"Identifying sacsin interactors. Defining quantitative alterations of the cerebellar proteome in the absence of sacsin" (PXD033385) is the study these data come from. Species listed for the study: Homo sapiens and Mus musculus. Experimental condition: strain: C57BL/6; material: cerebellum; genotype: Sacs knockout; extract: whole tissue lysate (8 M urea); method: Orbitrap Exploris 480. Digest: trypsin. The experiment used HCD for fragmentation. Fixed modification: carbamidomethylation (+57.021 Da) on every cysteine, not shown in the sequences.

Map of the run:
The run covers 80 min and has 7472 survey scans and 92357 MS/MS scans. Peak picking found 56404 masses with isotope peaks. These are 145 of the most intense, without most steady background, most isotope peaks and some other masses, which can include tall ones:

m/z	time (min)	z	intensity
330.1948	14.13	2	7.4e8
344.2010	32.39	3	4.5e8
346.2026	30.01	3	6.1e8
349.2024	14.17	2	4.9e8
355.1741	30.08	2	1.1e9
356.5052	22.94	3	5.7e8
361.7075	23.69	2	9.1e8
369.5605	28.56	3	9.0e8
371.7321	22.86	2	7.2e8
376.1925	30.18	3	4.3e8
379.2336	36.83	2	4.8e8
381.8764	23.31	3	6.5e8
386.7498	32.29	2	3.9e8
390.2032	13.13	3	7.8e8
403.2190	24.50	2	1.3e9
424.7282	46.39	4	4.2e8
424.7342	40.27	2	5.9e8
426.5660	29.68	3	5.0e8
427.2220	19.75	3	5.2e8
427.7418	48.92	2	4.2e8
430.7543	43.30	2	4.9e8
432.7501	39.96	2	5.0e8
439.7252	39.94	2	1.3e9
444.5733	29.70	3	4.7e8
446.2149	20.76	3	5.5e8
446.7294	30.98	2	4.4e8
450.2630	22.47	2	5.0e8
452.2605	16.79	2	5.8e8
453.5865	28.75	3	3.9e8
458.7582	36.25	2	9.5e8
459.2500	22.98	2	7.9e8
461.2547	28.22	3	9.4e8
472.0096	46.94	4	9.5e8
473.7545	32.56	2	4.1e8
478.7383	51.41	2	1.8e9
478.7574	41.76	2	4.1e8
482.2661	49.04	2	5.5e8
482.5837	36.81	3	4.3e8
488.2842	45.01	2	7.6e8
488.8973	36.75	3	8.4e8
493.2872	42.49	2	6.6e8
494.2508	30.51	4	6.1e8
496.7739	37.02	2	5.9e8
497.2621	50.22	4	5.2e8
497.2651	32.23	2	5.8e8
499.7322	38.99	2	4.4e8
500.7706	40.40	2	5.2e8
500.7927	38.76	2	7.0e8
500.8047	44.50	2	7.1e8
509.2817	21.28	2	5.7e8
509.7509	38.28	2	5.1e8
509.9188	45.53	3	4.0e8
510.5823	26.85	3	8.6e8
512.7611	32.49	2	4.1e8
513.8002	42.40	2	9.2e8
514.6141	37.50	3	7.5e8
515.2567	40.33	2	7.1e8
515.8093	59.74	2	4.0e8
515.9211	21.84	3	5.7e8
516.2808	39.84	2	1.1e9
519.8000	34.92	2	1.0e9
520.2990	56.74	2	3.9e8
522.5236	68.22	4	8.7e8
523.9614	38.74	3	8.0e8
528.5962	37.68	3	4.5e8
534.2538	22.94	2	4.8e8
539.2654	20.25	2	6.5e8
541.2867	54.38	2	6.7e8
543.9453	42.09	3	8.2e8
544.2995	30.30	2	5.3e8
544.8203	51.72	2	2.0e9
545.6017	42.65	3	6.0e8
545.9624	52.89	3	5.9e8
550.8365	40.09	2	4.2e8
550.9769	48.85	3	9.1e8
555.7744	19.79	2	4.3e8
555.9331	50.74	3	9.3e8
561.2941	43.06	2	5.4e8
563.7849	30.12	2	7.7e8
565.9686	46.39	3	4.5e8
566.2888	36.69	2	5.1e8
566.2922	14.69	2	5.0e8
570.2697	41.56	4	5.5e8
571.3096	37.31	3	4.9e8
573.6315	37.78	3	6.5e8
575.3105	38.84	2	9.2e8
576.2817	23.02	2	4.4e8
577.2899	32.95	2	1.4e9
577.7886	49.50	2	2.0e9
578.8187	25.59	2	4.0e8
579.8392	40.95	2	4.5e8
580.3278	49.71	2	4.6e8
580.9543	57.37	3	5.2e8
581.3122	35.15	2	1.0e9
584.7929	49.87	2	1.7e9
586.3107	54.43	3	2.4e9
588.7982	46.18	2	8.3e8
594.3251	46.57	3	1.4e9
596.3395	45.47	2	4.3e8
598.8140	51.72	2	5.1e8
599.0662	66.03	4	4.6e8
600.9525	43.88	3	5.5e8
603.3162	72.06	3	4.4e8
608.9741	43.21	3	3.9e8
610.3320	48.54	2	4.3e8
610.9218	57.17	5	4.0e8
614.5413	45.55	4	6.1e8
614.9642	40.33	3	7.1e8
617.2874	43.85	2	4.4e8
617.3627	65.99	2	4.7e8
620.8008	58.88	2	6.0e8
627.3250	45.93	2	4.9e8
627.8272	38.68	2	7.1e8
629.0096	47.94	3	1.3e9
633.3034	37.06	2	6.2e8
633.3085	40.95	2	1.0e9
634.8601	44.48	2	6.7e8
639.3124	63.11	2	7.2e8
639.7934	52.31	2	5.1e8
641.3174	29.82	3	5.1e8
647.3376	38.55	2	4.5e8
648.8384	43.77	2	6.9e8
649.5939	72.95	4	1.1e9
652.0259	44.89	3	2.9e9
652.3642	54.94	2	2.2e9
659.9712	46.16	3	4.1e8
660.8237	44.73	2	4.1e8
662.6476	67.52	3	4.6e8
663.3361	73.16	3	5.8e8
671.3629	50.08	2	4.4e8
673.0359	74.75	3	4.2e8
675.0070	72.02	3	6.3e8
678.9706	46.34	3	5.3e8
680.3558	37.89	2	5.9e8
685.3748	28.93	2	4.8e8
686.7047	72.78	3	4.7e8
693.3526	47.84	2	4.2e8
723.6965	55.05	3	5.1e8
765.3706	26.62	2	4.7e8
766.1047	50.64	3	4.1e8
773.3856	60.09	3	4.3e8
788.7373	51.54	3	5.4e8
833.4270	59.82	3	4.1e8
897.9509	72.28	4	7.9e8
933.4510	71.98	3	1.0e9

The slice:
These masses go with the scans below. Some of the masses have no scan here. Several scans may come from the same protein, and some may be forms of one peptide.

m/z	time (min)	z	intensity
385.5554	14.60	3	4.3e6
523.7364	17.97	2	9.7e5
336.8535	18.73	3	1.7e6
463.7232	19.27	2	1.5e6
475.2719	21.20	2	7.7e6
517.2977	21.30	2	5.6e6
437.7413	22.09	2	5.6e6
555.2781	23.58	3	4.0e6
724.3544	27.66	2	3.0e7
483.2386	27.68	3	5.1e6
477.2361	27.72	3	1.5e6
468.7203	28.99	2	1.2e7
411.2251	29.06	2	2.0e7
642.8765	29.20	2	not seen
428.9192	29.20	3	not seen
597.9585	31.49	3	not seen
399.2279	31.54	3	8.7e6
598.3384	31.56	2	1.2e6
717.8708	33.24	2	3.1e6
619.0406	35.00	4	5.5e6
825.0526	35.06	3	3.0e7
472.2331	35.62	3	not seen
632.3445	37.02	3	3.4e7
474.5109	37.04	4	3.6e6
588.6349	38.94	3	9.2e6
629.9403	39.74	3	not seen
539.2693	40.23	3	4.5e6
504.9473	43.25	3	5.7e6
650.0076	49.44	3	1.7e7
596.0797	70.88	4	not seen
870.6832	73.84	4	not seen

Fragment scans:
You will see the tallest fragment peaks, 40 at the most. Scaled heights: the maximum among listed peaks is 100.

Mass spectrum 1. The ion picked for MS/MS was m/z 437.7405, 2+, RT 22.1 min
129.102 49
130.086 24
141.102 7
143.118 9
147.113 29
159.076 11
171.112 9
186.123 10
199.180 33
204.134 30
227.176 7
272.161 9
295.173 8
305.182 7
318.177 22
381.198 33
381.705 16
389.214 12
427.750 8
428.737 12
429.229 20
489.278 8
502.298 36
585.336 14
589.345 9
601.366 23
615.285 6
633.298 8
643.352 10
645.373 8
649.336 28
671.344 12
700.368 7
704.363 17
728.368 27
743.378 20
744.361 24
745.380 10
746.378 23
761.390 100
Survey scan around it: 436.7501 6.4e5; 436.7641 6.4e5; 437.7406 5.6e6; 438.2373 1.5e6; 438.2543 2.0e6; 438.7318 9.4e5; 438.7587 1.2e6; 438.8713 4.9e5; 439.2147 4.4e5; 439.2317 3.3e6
Fragment assignments: nothing assigned
Candidate: unassigned
Several fragments fit a peptide of similar m/z: TGIVLANGK [z=2] - y(1) 147.11, b(2) 159.08, y(2) 204.13, b(3) 272.16, y(3) 318.18, y(4) 389.21, y(5) 502.30, y(6) 601.37

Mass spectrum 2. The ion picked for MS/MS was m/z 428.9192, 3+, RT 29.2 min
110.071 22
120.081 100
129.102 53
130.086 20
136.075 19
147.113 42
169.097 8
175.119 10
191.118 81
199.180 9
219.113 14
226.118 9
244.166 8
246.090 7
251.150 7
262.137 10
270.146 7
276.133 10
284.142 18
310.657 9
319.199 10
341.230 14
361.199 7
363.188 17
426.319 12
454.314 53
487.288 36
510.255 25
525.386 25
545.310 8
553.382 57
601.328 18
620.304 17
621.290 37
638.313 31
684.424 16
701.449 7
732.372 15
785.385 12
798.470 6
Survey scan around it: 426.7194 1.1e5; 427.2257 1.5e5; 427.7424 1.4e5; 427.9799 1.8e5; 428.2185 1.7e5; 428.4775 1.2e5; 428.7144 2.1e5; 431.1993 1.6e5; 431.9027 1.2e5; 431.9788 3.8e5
Fragment assignments:
m/z 553.38: b(5)
m/z 129.10: y(1)-H2O
m/z 454.31: b(4)
m/z 147.11: y(1)
m/z 487.29: y(5)
m/z 525.39: a(5)
m/z 130.09: y(1)-NH3
m/z 601.33: y(6)
m/z 684.42: b(6)
m/z 732.37: y(7)
m/z 341.23: b(3)
m/z 426.32: a(4)
m/z 319.20: y(3)
m/z 270.15: int PAT
m/z 798.47: b(7)
Candidate: RAILVMNPATAK - 99%

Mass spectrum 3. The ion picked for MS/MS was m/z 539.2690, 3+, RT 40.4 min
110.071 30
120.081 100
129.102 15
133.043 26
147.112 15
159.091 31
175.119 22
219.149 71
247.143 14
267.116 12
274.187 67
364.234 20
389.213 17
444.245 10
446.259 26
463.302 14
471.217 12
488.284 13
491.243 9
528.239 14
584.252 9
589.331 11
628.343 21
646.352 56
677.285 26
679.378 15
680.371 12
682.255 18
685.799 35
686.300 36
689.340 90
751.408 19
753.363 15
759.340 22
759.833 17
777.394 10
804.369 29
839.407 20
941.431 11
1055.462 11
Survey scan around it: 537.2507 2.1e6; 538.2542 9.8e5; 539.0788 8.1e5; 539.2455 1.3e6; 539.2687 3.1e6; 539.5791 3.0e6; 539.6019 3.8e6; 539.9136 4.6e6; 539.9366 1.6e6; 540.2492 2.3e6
Fragment assignments:
m/z 274.19: y(2)
m/z 646.35: y(6)
m/z 110.07: H immonium
m/z 133.04: C(cam) immonium
m/z 175.12: y(1)
m/z 628.34: y(6)-H2O
m/z 839.41: b(7)
m/z 364.23: b(3)
m/z 389.21: y(3)
m/z 679.38: b(6)
m/z 463.30: b(4)
m/z 488.28: y(4)
m/z 589.33: y(5)
m/z 777.39: y(7)
Candidate: LLHVSECMGTVDVR - 99%
Another precursor seems to contribute: VFWENHDPTQGMR [z=3] - b(2) 247.14, y(4) 491.24, y(6) 689.34, y(7) 804.37, y(8) 941.43, y(9) 1055.46

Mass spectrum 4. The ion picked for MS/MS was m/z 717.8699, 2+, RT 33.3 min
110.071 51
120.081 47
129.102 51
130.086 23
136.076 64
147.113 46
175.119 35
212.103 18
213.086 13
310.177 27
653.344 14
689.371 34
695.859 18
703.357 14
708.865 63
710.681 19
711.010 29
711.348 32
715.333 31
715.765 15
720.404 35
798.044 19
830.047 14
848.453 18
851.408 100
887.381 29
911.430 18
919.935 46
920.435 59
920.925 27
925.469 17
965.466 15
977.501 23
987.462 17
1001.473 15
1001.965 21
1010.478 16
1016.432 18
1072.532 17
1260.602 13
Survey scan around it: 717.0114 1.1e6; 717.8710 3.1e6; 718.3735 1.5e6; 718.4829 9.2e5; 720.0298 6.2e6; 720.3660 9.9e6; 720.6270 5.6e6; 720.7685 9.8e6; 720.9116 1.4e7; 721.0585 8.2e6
Fragment assignments:
m/z 708.87: precursor-H2O++
m/z 120.08: F immonium
m/z 175.12: y(1)
m/z 720.40: y(6)
m/z 715.33: b(6)
m/z 977.50: y(8)
m/z 848.45: y(7)
m/z 925.47: b(8)
m/z 1072.53: b(9)
m/z 653.34: y(11)++
m/z 1260.60: b(11)
m/z 213.09: b(2)-H2O
Candidate: (ac)-STAREQPIFSTR - 99%

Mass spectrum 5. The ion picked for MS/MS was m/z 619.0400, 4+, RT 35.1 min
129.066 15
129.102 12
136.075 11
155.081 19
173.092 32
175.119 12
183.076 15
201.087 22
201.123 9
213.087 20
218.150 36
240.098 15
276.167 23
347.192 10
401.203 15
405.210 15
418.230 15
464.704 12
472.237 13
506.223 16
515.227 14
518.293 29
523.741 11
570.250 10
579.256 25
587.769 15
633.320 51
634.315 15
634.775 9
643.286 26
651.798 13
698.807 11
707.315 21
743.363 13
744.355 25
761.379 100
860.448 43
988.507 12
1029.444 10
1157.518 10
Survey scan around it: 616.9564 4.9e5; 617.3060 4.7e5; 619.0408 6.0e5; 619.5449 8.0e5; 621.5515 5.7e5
Fragment assignments:
m/z 761.38: y(6)
m/z 633.32: y(5)
m/z 860.45: y(7)
m/z 173.09: a(2)
m/z 518.29: y(4)
m/z 744.36: y(6)-NH3
m/z 276.17: y(2)
m/z 201.09: b(2)
m/z 213.09: int PD
m/z 405.21: y(3)
m/z 183.08: b(2)-H2O
m/z 743.36: y(6)-H2O
m/z 988.51: y(8)
m/z 175.12: y(1)
Candidate: EAPDTAEREETQQQVQDLETR - 90%

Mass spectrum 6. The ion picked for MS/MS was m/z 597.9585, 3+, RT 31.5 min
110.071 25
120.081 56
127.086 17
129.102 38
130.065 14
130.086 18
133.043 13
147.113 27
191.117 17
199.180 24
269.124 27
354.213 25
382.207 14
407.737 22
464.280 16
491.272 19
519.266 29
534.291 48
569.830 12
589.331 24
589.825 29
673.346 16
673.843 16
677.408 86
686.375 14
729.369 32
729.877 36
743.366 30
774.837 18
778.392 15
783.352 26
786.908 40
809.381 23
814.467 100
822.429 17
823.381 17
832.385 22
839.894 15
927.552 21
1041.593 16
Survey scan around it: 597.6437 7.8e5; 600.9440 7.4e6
Fragment assignments:
m/z 129.10: y(1)-H2O
m/z 743.37: b(12)++
m/z 147.11: y(1)
m/z 783.35: y(12)++
m/z 199.18: a(2)
m/z 130.09: y(1)-NH3
m/z 774.84: y(12)-NH3++
m/z 823.38: b(13)++
m/z 839.89: y(13)++
m/z 133.04: C(cam) immonium
Candidate: LLQAERDRMEGWCK - 90%

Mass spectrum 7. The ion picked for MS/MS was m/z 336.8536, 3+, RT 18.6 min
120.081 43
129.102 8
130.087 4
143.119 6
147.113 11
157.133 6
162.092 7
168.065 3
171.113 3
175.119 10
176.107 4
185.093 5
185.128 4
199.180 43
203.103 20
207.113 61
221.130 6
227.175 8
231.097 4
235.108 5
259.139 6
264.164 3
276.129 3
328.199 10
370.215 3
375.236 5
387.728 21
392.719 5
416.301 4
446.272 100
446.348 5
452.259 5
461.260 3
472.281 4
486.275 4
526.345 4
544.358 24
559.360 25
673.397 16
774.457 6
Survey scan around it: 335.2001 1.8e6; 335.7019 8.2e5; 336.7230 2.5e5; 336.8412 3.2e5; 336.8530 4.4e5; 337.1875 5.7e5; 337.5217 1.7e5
Fragment assignments:
m/z 207.11: a(2)
m/z 120.08: F immonium
m/z 544.36: y(4)
m/z 387.73: y(6)++
m/z 203.10: int TE-CO
m/z 673.40: y(5)
m/z 147.11: y(1)
m/z 328.20: y(5)-H2O++
m/z 129.10: y(1)-H2O
m/z 774.46: y(6)
m/z 452.26: y(7)-H2O++
m/z 235.11: b(2)
m/z 130.09: y(1)-NH3
m/z 231.10: int TE
m/z 416.30: y(3)
m/z 526.35: y(4)-H2O
m/z 264.16: y(4)-NH3++
m/z 461.26: y(7)++
Candidate: SFTEQLRK - 99%

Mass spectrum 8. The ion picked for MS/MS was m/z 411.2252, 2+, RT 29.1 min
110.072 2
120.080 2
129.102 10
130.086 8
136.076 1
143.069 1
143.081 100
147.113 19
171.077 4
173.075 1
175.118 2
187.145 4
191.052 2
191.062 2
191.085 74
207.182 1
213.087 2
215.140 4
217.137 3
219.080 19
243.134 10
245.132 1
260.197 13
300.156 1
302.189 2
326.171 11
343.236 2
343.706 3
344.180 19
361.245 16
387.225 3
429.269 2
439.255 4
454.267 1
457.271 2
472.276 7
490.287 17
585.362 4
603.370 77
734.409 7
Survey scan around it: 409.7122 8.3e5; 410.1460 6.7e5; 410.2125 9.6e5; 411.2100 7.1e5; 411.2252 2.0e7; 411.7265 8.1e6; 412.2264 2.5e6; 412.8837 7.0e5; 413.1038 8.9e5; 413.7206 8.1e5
Fragment assignments:
m/z 603.37: y(5)
m/z 191.09: a(2)
m/z 219.08: b(2)
m/z 147.11: y(1)
m/z 344.18: int LET
m/z 490.29: y(4)
m/z 361.25: y(3)
m/z 260.20: y(2)
m/z 326.17: int LET-H2O
m/z 129.10: y(1)-H2O
m/z 243.13: int LE
m/z 130.09: y(1)-NH3
m/z 734.41: y(6)
m/z 472.28: y(4)-H2O
m/z 585.36: y(5)-H2O
m/z 187.15: int TI-CO
m/z 215.14: int TI
m/z 217.14: int ML-CO
m/z 302.19: y(5)++
m/z 343.24: y(3)-H2O
m/z 245.13: int ML
Candidate: SMLETIK - 99%

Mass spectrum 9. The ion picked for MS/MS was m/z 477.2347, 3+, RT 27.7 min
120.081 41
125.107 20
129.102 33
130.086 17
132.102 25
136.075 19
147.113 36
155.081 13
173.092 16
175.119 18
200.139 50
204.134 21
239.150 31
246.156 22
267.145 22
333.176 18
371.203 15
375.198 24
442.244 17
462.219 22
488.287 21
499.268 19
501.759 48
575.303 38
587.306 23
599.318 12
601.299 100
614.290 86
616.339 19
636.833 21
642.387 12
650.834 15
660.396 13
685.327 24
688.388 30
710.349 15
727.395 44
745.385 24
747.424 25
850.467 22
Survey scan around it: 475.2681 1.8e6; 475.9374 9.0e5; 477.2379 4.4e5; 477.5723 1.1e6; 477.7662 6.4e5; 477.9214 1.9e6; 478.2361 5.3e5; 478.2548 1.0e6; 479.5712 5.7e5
Fragment assignments:
m/z 375.20: y(3)
m/z 745.39: y(6)
m/z 685.33: b(7)
m/z 246.16: y(2)
m/z 488.29: y(4)
m/z 616.34: y(5)
m/z 175.12: y(1)
m/z 173.09: a(2)
m/z 650.83: y(12)++
m/z 599.32: y(5)-NH3
Candidate: EAT(-h2o)SQSVEQLEAR - 35%; or EATS(-h2o)QSVEQLEAR - 20%; or EATSQS(-h2o)VEQLEAR - 20%; or E(-h2o)ATSQSVEQLEAR - 10%
The fragments leave the site open.

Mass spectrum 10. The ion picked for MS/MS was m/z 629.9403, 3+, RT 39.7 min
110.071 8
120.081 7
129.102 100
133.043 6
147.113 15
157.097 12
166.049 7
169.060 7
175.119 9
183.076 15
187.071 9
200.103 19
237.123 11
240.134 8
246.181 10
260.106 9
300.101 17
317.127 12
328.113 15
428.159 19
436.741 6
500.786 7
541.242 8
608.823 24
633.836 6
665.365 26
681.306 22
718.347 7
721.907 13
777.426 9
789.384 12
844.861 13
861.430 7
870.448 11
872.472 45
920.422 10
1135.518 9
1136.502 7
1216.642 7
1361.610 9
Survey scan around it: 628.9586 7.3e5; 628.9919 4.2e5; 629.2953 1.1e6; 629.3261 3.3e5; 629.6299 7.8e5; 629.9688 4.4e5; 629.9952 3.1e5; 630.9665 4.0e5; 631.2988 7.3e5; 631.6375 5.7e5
Fragment assignments:
m/z 681.31: y(11)++
m/z 200.10: b(2)
m/z 328.11: int PDD
m/z 183.08: b(2)-NH3
m/z 844.86: y(14)++
m/z 789.38: y(6)
m/z 920.42: y(7)
m/z 175.12: y(1)
m/z 1135.52: y(9)
m/z 1361.61: y(11)
m/z 110.07: H immonium
m/z 718.35: y(5)
m/z 120.08: F immonium
m/z 133.04: C(cam) immonium
Candidate: AQPDDPESQMACHVFR - 90%

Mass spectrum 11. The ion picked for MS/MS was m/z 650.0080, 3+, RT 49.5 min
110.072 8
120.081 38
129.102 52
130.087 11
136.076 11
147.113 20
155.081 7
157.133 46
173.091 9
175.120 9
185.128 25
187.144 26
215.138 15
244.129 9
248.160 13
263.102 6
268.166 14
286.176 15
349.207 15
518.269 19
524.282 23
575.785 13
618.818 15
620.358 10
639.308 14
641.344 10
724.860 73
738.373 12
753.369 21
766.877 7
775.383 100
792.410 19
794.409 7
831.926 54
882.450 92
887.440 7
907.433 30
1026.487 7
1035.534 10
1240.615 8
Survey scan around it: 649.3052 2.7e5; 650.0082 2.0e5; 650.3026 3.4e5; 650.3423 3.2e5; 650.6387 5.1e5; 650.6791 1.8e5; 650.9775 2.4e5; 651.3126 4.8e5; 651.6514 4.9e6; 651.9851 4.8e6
Fragment assignments:
m/z 775.38: y(13)++
m/z 882.45: y(15)++
m/z 724.86: y(12)++
m/z 831.93: y(14)++
m/z 157.13: a(2)
m/z 120.08: F immonium
m/z 187.14: int LT-CO
m/z 185.13: b(2)
m/z 524.28: y(4)
m/z 618.82: y(10)++
m/z 286.18: b(3)
m/z 215.14: int LT
m/z 639.31: y(5)
m/z 268.17: b(3)-H2O
m/z 738.37: y(6)
m/z 175.12: y(1)
m/z 766.88: y(13)-NH3++
m/z 263.10: int DF
Candidate: ALTITPDRENVVDFTTR - 99%

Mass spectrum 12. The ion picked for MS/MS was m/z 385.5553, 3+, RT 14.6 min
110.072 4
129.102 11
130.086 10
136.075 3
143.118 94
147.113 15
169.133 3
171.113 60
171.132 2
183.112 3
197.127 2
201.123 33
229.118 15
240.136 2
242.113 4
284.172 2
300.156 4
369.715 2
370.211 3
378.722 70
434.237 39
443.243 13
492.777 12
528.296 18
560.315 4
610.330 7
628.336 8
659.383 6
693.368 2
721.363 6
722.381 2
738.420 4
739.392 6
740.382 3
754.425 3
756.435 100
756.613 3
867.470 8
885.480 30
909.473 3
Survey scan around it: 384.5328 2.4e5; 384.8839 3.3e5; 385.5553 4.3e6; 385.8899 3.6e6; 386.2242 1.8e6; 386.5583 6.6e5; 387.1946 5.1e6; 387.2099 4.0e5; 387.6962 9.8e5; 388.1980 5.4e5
Fragment assignments:
m/z 756.44: y(7)
m/z 143.12: a(2)
m/z 378.72: y(7)++
m/z 171.11: b(2)
m/z 434.24: y(8)-H2O++
m/z 201.12: int VE-CO
m/z 885.48: y(8)
m/z 528.30: y(10)++
m/z 229.12: int VE
m/z 147.11: y(1)
m/z 443.24: y(8)++
m/z 492.78: y(9)++
m/z 129.10: y(1)-H2O
m/z 130.09: y(1)-NH3
m/z 867.47: y(8)-H2O
m/z 610.33: int PVRAGE
m/z 659.38: y(6)
m/z 738.42: y(7)-H2O
m/z 300.16: int AVE
m/z 560.32: y(5)
m/z 370.21: y(7)-NH3++
m/z 169.13: int PV-CO
m/z 197.13: int PV
m/z 369.72: y(7)-H2O++
Candidate: VAVEPVRAGEK - 99%

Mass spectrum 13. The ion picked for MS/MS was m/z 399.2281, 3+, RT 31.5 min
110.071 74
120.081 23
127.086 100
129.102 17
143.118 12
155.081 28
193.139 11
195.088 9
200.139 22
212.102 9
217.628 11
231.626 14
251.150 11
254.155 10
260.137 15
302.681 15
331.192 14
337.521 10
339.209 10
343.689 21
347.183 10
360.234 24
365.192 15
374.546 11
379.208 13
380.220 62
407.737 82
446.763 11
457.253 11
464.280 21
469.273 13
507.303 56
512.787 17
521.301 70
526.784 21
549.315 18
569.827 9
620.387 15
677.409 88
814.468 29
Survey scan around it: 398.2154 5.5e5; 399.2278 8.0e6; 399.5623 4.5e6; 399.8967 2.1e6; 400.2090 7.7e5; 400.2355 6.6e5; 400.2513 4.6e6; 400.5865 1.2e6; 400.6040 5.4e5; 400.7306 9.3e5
Fragment assignments:
m/z 677.41: b(7)
m/z 110.07: H immonium
m/z 521.30: y(10)-NH3++
m/z 507.30: b(5)
m/z 260.14: y(4)++
m/z 620.39: b(6)
m/z 457.25: y(9)-NH3++
m/z 254.16: b(5)++
m/z 339.21: b(7)++
Candidate: HKAGLLGLCAR - 80%

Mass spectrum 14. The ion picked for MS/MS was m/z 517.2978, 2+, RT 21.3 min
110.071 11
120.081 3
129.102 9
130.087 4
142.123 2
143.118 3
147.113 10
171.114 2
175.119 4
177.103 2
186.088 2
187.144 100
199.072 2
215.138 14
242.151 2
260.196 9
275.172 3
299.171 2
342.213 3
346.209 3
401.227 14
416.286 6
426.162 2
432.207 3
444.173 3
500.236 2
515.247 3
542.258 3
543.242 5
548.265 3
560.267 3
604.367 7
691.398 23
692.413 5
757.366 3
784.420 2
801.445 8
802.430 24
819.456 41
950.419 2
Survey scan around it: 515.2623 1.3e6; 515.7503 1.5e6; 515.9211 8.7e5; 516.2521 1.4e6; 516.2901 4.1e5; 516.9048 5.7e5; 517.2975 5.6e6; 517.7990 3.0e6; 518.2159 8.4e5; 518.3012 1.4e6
Fragment assignments:
m/z 187.14: a(2)
m/z 819.46: y(8)
m/z 802.43: y(8)-NH3
m/z 691.40: y(7)
m/z 401.23: y(8)-H2O++
m/z 215.14: b(2)
m/z 147.11: y(1)
m/z 129.10: y(1)-H2O
m/z 260.20: y(2)
m/z 801.45: y(8)-H2O
m/z 604.37: y(6)
m/z 416.29: y(4)
m/z 130.09: y(1)-NH3
m/z 757.37: b(8)-NH3
m/z 242.15: int IQ
m/z 500.24: b(5)-NH3
Candidate: TIQSSTGVIK - 99%

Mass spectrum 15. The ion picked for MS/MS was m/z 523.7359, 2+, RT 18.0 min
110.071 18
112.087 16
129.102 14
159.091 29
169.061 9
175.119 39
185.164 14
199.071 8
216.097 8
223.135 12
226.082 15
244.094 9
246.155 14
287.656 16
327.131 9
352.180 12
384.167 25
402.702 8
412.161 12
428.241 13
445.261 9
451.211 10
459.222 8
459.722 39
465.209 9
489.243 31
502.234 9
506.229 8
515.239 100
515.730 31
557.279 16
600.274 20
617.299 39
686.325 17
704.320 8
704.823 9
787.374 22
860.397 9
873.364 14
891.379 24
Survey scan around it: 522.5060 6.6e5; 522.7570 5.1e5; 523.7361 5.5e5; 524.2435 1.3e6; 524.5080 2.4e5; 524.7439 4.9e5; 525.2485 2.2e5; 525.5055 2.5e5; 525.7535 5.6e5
Fragment assignments:
m/z 175.12: y(1)
m/z 617.30: y(5)
m/z 489.24: y(4)
m/z 159.09: W immonium
m/z 600.27: y(5)-NH3
m/z 112.09: R-NH3 immonium
m/z 226.08: b(3)-H2O
m/z 246.16: y(2)
m/z 412.16: b(4)-H2O
m/z 244.09: b(3)
m/z 860.40: y(7)
m/z 169.06: b(2)-H2O
m/z 216.10: a(3)
m/z 459.22: y(8)++
Candidate: EGGWQNEAR - 99%

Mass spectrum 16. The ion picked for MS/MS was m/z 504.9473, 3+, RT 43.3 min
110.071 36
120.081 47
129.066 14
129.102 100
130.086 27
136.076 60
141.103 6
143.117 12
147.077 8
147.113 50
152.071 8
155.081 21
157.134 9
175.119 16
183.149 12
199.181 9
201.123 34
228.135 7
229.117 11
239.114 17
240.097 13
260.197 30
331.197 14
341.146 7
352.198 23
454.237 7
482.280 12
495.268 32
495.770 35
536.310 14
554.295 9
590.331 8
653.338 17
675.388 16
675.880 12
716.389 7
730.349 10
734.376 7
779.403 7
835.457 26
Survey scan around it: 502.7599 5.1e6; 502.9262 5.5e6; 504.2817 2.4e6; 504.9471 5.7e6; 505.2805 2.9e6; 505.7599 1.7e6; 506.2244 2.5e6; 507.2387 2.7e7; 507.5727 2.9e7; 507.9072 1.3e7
Fragment assignments: nothing assigned
Candidate: none found

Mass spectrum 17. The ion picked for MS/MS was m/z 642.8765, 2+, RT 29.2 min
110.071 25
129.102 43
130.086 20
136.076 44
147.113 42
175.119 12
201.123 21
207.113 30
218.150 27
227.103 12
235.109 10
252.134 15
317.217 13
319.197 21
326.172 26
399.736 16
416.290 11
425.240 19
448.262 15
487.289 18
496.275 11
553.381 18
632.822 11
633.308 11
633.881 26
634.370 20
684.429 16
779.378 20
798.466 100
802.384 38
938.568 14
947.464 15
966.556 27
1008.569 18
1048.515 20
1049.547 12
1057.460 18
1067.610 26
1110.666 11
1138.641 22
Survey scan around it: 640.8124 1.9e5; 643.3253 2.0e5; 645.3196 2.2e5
The same neutral mass as scan 2, at another charge and at about the same time. The peaks in common include scan 2's b(5), b(6), b(7), y(1), y(3) and y(5).
Fragment assignments:
m/z 798.47: b(7)
m/z 129.10: y(1)-H2O
m/z 147.11: y(1)
m/z 218.15: y(2)
m/z 966.56: b(9)
m/z 1067.61: b(10)
m/z 1138.64: b(11)
m/z 319.20: y(3)
m/z 201.12: y(2)-NH3
m/z 130.09: y(1)-NH3
m/z 634.37: precursor-NH3++
m/z 553.38: b(5)
m/z 487.29: y(5)
m/z 684.43: b(6)
m/z 399.74: b(7)++
m/z 448.26: b(8)++
Candidate: RAILVMNPATAK - 99%

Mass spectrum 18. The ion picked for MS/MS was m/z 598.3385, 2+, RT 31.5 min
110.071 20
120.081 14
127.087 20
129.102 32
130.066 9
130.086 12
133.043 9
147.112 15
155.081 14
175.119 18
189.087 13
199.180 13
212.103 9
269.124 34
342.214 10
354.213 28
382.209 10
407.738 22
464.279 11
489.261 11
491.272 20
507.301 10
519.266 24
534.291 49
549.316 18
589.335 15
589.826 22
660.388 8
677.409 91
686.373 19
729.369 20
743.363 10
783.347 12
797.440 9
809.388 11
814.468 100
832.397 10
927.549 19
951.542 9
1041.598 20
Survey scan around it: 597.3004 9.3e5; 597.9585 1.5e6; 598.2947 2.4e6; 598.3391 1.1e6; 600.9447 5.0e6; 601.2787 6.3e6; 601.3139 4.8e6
Fragment assignments:
m/z 677.41: b(7)
m/z 519.27: y(4)
m/z 589.83: precursor-NH3++
m/z 110.07: H immonium
m/z 1041.60: y(10)-NH3
m/z 175.12: y(1)
m/z 589.34: precursor-H2O++
m/z 507.30: b(5)
m/z 133.04: C(cam) immonium
m/z 660.39: b(7)-NH3
Candidate: HKAGLLGLCAR - 85%

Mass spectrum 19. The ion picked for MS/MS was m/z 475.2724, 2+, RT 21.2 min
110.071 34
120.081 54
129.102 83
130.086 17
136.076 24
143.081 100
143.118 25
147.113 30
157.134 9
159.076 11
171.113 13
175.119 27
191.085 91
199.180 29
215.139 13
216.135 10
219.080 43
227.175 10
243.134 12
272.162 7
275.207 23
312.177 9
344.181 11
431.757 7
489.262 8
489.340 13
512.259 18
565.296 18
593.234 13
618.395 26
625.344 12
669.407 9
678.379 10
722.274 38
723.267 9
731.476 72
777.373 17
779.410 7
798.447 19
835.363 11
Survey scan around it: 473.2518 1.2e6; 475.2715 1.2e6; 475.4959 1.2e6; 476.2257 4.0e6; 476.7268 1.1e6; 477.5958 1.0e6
Relative to scan 8, this peptide measures about 128.09 Da heavier. The peaks in common include scan 8's b(2) and y(1). Shifted by that mass: scan 8's y(3) to 489.34 (y(4) here).
Fragment assignments:
m/z 191.09: a(2)
m/z 129.10: y(1)-H2O
m/z 219.08: b(2)
m/z 147.11: y(1)
m/z 275.21: y(2)
m/z 130.09: y(1)-NH3
m/z 489.34: y(4)
m/z 344.18: int LET
m/z 431.76: y(7)++
Candidate: SMLETIKK - 99%

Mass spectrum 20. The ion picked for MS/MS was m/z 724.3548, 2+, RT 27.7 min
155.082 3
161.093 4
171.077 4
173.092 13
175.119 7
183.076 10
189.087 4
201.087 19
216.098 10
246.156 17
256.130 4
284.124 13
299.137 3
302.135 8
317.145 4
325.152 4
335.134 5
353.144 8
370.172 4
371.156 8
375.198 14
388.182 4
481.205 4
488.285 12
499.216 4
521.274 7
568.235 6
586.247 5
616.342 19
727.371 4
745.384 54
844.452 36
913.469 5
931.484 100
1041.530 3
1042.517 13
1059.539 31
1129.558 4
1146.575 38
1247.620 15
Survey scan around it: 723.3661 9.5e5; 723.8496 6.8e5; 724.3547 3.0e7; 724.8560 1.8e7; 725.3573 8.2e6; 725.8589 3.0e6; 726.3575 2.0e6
Fragment assignments:
m/z 931.48: y(8)
m/z 745.38: y(6)
m/z 1146.58: y(10)
m/z 844.45: y(7)
m/z 1059.54: y(9)
m/z 616.34: y(5)
m/z 201.09: b(2)
m/z 246.16: y(2)
m/z 1247.62: y(11)
m/z 375.20: y(3)
m/z 173.09: a(2)
m/z 284.12: b(3)-H2O
m/z 1042.52: y(9)-NH3
m/z 488.29: y(4)
m/z 216.10: int SQ
m/z 183.08: b(2)-H2O
m/z 302.14: b(3)
m/z 371.16: b(4)-H2O
m/z 175.12: y(1)
m/z 521.27: y(9)-H2O++
m/z 586.25: b(6)-H2O
m/z 913.47: y(8)-H2O
m/z 189.09: int TS
m/z 1129.56: y(10)-NH3
m/z 727.37: y(6)-H2O
m/z 317.15: int TSQ
m/z 161.09: int TS-CO
m/z 499.22: b(5)-H2O
m/z 171.08: int TS-H2O
m/z 388.18: int ATSQ
m/z 1041.53: y(9)-H2O
m/z 299.14: int TSQ-H2O
Candidate: EATSQSVEQLEAR - 99%

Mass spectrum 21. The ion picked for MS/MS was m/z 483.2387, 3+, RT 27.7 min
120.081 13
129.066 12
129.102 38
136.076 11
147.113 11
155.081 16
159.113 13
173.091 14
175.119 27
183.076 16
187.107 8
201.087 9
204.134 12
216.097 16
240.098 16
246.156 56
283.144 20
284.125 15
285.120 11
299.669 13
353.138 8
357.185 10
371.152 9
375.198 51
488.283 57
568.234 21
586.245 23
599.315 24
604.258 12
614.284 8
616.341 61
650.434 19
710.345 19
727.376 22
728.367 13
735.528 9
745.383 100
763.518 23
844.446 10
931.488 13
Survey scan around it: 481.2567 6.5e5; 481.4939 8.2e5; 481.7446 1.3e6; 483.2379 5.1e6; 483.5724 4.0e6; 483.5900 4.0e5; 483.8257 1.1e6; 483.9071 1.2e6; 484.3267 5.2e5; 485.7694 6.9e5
Same neutral mass as scan 20, at another charge and at about the same time. Recurring here: scan 20's y(1), y(2), y(3), y(4), y(5), y(6), y(7) and y(8).
Fragment assignments:
m/z 745.38: y(6)
m/z 616.34: y(5)
m/z 488.28: y(4)
m/z 246.16: y(2)
m/z 375.20: y(3)
m/z 175.12: y(1)
m/z 599.32: y(5)-NH3
m/z 586.25: b(6)-H2O
m/z 727.38: y(6)-H2O
m/z 216.10: int SQ
m/z 183.08: b(2)-H2O
m/z 284.13: b(3)-H2O
m/z 173.09: a(2)
m/z 299.67: y(5)-H2O++
m/z 931.49: y(8)
m/z 159.11: int SV-CO
m/z 604.26: b(6)
m/z 844.45: y(7)
m/z 357.19: y(3)-H2O
m/z 201.09: b(2)
m/z 371.15: b(4)-H2O
m/z 187.11: int SV
Candidate: EATSQSVEQLEAR - 99%

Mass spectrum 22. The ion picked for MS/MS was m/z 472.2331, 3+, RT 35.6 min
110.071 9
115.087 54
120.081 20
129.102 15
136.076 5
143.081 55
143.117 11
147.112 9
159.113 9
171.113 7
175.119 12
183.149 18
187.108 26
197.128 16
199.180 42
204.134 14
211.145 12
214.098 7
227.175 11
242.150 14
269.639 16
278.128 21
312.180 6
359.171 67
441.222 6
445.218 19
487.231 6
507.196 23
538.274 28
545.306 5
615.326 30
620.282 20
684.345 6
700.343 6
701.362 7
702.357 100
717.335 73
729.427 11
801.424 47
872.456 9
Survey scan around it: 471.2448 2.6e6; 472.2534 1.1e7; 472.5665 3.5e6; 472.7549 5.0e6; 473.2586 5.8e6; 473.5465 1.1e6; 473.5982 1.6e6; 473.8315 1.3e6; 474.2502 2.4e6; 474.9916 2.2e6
Fragment assignments:
m/z 143.08: b(2)
m/z 115.09: a(2)
m/z 538.27: y(4)
m/z 120.08: F immonium
m/z 269.64: y(4)++
m/z 175.12: y(1)
m/z 110.07: H immonium
m/z 312.18: y(2)
m/z 487.23: b(6)
m/z 441.22: y(3)
Candidate: AAS(-h2o)GFAFGSVPEHR - 25%; or AASGFAFGS(-h2o)VPEHR - 15%
The fragments leave the site open.

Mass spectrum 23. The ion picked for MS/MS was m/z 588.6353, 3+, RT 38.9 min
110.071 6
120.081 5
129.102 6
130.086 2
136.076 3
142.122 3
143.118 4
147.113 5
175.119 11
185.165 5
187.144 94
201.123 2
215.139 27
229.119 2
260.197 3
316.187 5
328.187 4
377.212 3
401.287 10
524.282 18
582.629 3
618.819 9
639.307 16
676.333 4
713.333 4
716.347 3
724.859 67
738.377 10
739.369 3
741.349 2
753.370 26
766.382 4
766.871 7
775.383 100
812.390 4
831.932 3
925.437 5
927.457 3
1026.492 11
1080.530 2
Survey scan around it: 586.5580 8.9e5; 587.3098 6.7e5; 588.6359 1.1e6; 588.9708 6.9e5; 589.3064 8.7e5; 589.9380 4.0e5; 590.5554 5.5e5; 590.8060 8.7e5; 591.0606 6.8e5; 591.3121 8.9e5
Compared with scan 11, the neutral mass is about 184.12 Da lighter. Recurring here: that scan's y(1), y(4), y(5), y(6), y(10)++, y(12)++, y(13)++ and y(14)++.
Fragment assignments:
m/z 775.38: y(13)++
m/z 187.14: a(2)
m/z 724.86: y(12)++
m/z 215.14: b(2)
m/z 524.28: y(4)
m/z 639.31: y(5)
m/z 175.12: y(1)
m/z 738.38: y(6)
m/z 618.82: y(10)++
m/z 766.87: y(13)-NH3++
m/z 120.08: F immonium
m/z 316.19: b(3)
m/z 676.33: y(11)++
m/z 766.38: y(13)-H2O++
m/z 831.93: y(14)++
m/z 716.35: y(12)-NH3++
m/z 927.46: b(8)
m/z 582.63: precursor-H2O+++
m/z 377.21: y(3)
m/z 1080.53: y(9)
Candidate: TITPDRENVVDFTTR - 99%

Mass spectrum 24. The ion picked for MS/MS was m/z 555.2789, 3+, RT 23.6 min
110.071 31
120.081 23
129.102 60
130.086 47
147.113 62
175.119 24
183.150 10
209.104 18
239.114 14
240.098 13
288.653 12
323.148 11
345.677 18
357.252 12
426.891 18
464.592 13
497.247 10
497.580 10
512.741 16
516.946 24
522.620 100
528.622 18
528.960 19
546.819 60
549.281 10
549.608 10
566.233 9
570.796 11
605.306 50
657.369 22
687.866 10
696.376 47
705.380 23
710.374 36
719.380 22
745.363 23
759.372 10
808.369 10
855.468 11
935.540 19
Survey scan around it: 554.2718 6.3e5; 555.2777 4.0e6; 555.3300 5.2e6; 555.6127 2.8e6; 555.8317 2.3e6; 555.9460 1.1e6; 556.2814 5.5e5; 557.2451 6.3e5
Fragment assignments:
m/z 522.62: precursor-H3PO4+++
m/z 147.11: y(1)
m/z 129.10: y(1)-H2O
m/z 605.31: b(11)-H3PO4++
m/z 130.09: y(1)-NH3
m/z 710.37: b(13)-H3PO4++
m/z 110.07: H immonium
m/z 120.08: F immonium
m/z 345.68: b(7)++
m/z 288.65: b(5)++
m/z 357.25: y(3)
m/z 570.80: b(10)++
m/z 759.37: b(13)++
m/z 549.61: precursor-NH3+++
m/z 549.28: precursor-H2O+++
Candidate: HRAPNGGFFRS(ph)PIK - 75%

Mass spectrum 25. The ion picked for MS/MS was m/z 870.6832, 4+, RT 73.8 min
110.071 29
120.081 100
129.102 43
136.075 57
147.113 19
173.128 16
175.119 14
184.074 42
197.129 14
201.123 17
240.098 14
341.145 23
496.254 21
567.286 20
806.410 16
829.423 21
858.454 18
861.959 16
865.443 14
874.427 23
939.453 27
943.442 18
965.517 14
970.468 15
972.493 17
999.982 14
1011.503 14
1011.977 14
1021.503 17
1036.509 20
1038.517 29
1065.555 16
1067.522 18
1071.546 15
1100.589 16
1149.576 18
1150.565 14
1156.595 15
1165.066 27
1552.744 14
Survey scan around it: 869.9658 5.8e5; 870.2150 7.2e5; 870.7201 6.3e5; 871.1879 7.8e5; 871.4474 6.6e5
Fragment assignments:
m/z 120.08: F immonium
m/z 136.08: Y immonium
m/z 129.10: y(1)-H2O
m/z 1038.52: b(9)
m/z 110.07: H immonium
m/z 939.45: b(8)
m/z 1165.07: y(20)++
m/z 829.42: y(7)
m/z 496.25: y(4)
m/z 567.29: y(5)
m/z 147.11: y(1)
m/z 1021.50: b(9)-NH3
m/z 201.12: int SI
m/z 173.13: int SI-CO
m/z 806.41: b(7)-H2O
m/z 1071.55: y(9)
m/z 1552.74: y(13)
Candidate: KYQGFSIDVLDALSNYLGFNYEIYVAPDHK - 90%

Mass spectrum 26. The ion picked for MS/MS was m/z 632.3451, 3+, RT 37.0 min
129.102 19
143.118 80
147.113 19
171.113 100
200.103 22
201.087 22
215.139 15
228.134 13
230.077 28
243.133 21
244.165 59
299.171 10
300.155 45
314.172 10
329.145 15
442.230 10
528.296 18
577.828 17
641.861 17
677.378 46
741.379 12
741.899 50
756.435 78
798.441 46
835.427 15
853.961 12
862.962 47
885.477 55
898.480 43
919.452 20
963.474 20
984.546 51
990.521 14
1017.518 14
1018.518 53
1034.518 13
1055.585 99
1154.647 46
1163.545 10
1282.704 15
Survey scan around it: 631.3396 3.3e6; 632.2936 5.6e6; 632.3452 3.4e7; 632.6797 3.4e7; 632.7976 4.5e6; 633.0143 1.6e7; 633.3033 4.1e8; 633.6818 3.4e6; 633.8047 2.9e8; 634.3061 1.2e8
Compared with scan 12, this peptide measures about 740.37 Da heavier. Shared peaks include that scan's b(2), y(1), y(7), y(8) and y(10)++. Shifted by that mass, divided by the ion's charge: scan 12's y(9)++ to 862.96 (y(16)++ here).
Fragment assignments:
m/z 171.11: b(2)
m/z 1055.59: y(10)
m/z 143.12: a(2)
m/z 756.44: y(7)
m/z 885.48: y(8)
m/z 984.55: y(9)
m/z 741.90: y(14)++
m/z 862.96: y(16)++
m/z 798.44: y(15)++
m/z 677.38: y(13)++
m/z 1154.65: y(11)
m/z 300.16: b(3)
m/z 898.48: y(17)++
m/z 201.09: int AE
m/z 200.10: int AQ
m/z 243.13: int EL
m/z 129.10: y(1)-H2O
m/z 147.11: y(1)
m/z 528.30: y(10)++
m/z 577.83: y(11)++
m/z 641.86: y(12)++
m/z 329.15: int EAQ
m/z 215.14: int EL-CO
m/z 1282.70: y(12)
m/z 228.13: int QV
m/z 853.96: y(16)-H2O++
m/z 741.38: b(7)
m/z 314.17: int AEL
m/z 299.17: int AQV
m/z 442.23: int LEAQ
Candidate: VAELEAQVAVEPVRAGEK - 99%

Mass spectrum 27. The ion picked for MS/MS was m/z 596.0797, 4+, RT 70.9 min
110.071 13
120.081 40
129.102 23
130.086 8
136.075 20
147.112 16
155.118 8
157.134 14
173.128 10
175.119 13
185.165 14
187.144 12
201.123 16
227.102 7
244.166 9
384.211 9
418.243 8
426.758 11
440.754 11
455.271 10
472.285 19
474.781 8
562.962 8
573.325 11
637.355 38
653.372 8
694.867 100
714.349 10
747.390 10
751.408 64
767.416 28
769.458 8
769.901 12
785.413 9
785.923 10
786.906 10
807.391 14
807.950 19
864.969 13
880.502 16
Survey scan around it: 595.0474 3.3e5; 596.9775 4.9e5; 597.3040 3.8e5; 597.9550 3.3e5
Fragment assignments:
m/z 694.87: y(11)++
m/z 751.41: y(12)++
m/z 120.08: F immonium
m/z 637.36: y(10)++
m/z 767.42: b(7)
m/z 472.29: y(4)
m/z 807.95: y(13)++
m/z 201.12: int LS
m/z 880.50: b(8)
m/z 864.97: y(14)++
m/z 175.12: y(1)
m/z 440.75: b(8)++
m/z 573.33: y(9)++
m/z 426.76: y(7)-NH3++
m/z 455.27: b(4)
m/z 173.13: int LS-CO
m/z 384.21: b(7)++
m/z 653.37: b(6)
Candidate: ANRLPTNLLDQFERQLPLSR - 90%

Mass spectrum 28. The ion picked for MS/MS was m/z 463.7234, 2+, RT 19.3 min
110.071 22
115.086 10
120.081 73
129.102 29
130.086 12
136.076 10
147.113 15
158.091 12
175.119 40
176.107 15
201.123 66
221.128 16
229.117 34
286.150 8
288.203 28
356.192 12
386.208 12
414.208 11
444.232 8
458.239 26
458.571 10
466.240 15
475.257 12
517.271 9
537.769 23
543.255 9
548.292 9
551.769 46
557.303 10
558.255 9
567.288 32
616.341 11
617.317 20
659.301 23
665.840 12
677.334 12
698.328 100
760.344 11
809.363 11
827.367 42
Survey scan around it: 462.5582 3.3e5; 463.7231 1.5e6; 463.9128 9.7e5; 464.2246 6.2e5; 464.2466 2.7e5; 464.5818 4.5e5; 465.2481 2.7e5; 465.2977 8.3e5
Fragment assignments:
m/z 698.33: y(5)
m/z 201.12: a(2)
m/z 827.37: y(6)
m/z 175.12: y(1)
m/z 229.12: b(2)
m/z 567.29: y(4)
m/z 466.24: y(3)
m/z 158.09: y(1)-NH3
m/z 809.36: y(6)-H2O
m/z 136.08: Y immonium
m/z 286.15: y(2)-NH3
Candidate: VEMTYQR - 99%

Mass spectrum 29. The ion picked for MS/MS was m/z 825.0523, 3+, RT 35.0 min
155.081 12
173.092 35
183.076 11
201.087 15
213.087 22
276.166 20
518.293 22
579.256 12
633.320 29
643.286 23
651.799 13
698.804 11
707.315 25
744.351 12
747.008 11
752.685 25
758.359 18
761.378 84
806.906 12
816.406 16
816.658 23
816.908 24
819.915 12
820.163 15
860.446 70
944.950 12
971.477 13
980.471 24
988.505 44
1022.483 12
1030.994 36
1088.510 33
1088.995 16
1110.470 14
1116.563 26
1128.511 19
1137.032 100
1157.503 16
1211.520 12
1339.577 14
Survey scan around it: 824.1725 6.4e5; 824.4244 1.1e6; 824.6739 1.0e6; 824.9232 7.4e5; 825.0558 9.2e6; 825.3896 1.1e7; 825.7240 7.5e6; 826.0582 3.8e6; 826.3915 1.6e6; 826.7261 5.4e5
The same neutral mass as scan 5, in a different charge state and at about the same time. Shared peaks include scan 5's b(2), y(2), y(4), y(5), y(6), y(7) and y(8).
Fragment assignments:
m/z 1137.03: y(19)++
m/z 761.38: y(6)
m/z 860.45: y(7)
m/z 988.51: y(8)
m/z 1030.99: y(17)++
m/z 173.09: a(2)
m/z 1088.51: y(18)++
m/z 633.32: y(5)
m/z 1116.56: y(9)
m/z 980.47: y(16)++
m/z 518.29: y(4)
m/z 213.09: int PD
m/z 276.17: y(2)
m/z 1128.51: y(19)-NH3++
m/z 758.36: y(19)+++
m/z 201.09: b(2)
m/z 1110.47: b(10)-H2O
m/z 1339.58: b(12)-H2O
m/z 971.48: y(8)-NH3
m/z 944.95: y(15)++
m/z 1211.52: b(11)-H2O
m/z 1022.48: y(17)-NH3++
m/z 744.35: y(6)-NH3
m/z 183.08: b(2)-H2O
Candidate: EAPDTAEREETQQQVQDLETR - 99%

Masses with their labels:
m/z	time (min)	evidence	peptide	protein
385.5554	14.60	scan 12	VAVEPVRAGEK	Homer3
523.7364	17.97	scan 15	EGGWQNEAR	Shank1
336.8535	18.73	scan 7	SFTEQLRK	Ago2
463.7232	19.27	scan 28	VEMTYQR	Cmpk2
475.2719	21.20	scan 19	SMLETIKK	Grid2
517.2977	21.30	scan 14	TIQSSTGVIK	Dlgap1
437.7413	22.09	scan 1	unknown	-
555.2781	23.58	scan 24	HRAPNGGFFRS(ph)PIK (uncertain)	Grid2, if the peptide is right
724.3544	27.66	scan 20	EATSQSVEQLEAR	Homer3
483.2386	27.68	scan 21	EATSQSVEQLEAR	Homer3
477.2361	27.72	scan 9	EAT(-h2o)SQSVEQLEAR (site uncertain)	Homer3
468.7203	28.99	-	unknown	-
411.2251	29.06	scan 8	SMLETIK	Grid2
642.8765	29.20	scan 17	RAILVMNPATAK	Grid2
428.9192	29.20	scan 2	RAILVMNPATAK	Grid2
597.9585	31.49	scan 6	LLQAERDRMEGWCK	Dlgap1
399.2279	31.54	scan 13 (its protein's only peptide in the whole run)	HKAGLLGLCAR (uncertain)	DHRS4, if the peptide is right (rests on one peptide)
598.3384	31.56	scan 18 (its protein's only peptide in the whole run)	HKAGLLGLCAR	DHRS4 (rests on one peptide)
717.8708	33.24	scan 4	(ac)-STAREQPIFSTR	Homer3
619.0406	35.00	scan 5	EAPDTAEREETQQQVQDLETR	Homer3
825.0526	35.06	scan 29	EAPDTAEREETQQQVQDLETR	Homer3
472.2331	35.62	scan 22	AAS(-h2o)GFAFGSVPEHR (only a guess)	Grid2, if the peptide is right
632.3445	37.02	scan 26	VAELEAQVAVEPVRAGEK	Homer3
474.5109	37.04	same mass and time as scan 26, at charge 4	VAELEAQVAVEPVRAGEK	Homer3
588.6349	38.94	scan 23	TITPDRENVVDFTTR	Grid2
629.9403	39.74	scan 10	AQPDDPESQMACHVFR	Tbc1d4
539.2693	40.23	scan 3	LLHVSECMGTVDVR	Slc8a2
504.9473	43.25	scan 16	unknown	-
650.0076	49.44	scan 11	ALTITPDRENVVDFTTR	Grid2
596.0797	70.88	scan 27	ANRLPTNLLDQFERQLPLSR	Dlgap1
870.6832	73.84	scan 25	KYQGFSIDVLDALSNYLGFNYEIYVAPDHK	Grid2

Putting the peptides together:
- Scans 2, 8, 11, 17, 19, 23 and 25: 6 peptides of Glutamate receptor ionotropic, delta-2 (Grid2, Q61625). These scans cover residues 229-240, 368-375, 466-495 and 523-539 of its 1007 residues. Scans 22 and 24 may belong here too.
- Scans 4, 5, 9, 12, 20, 21, 26 and 29: 5 peptides of Homer protein homolog 3 (Homer3, Q99JP6). These scans cover residues 2-13, 231-261 and 278-298 of its 356 residues.
- Scans 6, 14 and 27: 3 peptides of Disks large-associated protein 1 (Dlgap1, Q9D415). These scans cover residues 96-115, 531-540 and 814-827 of its 992 residues.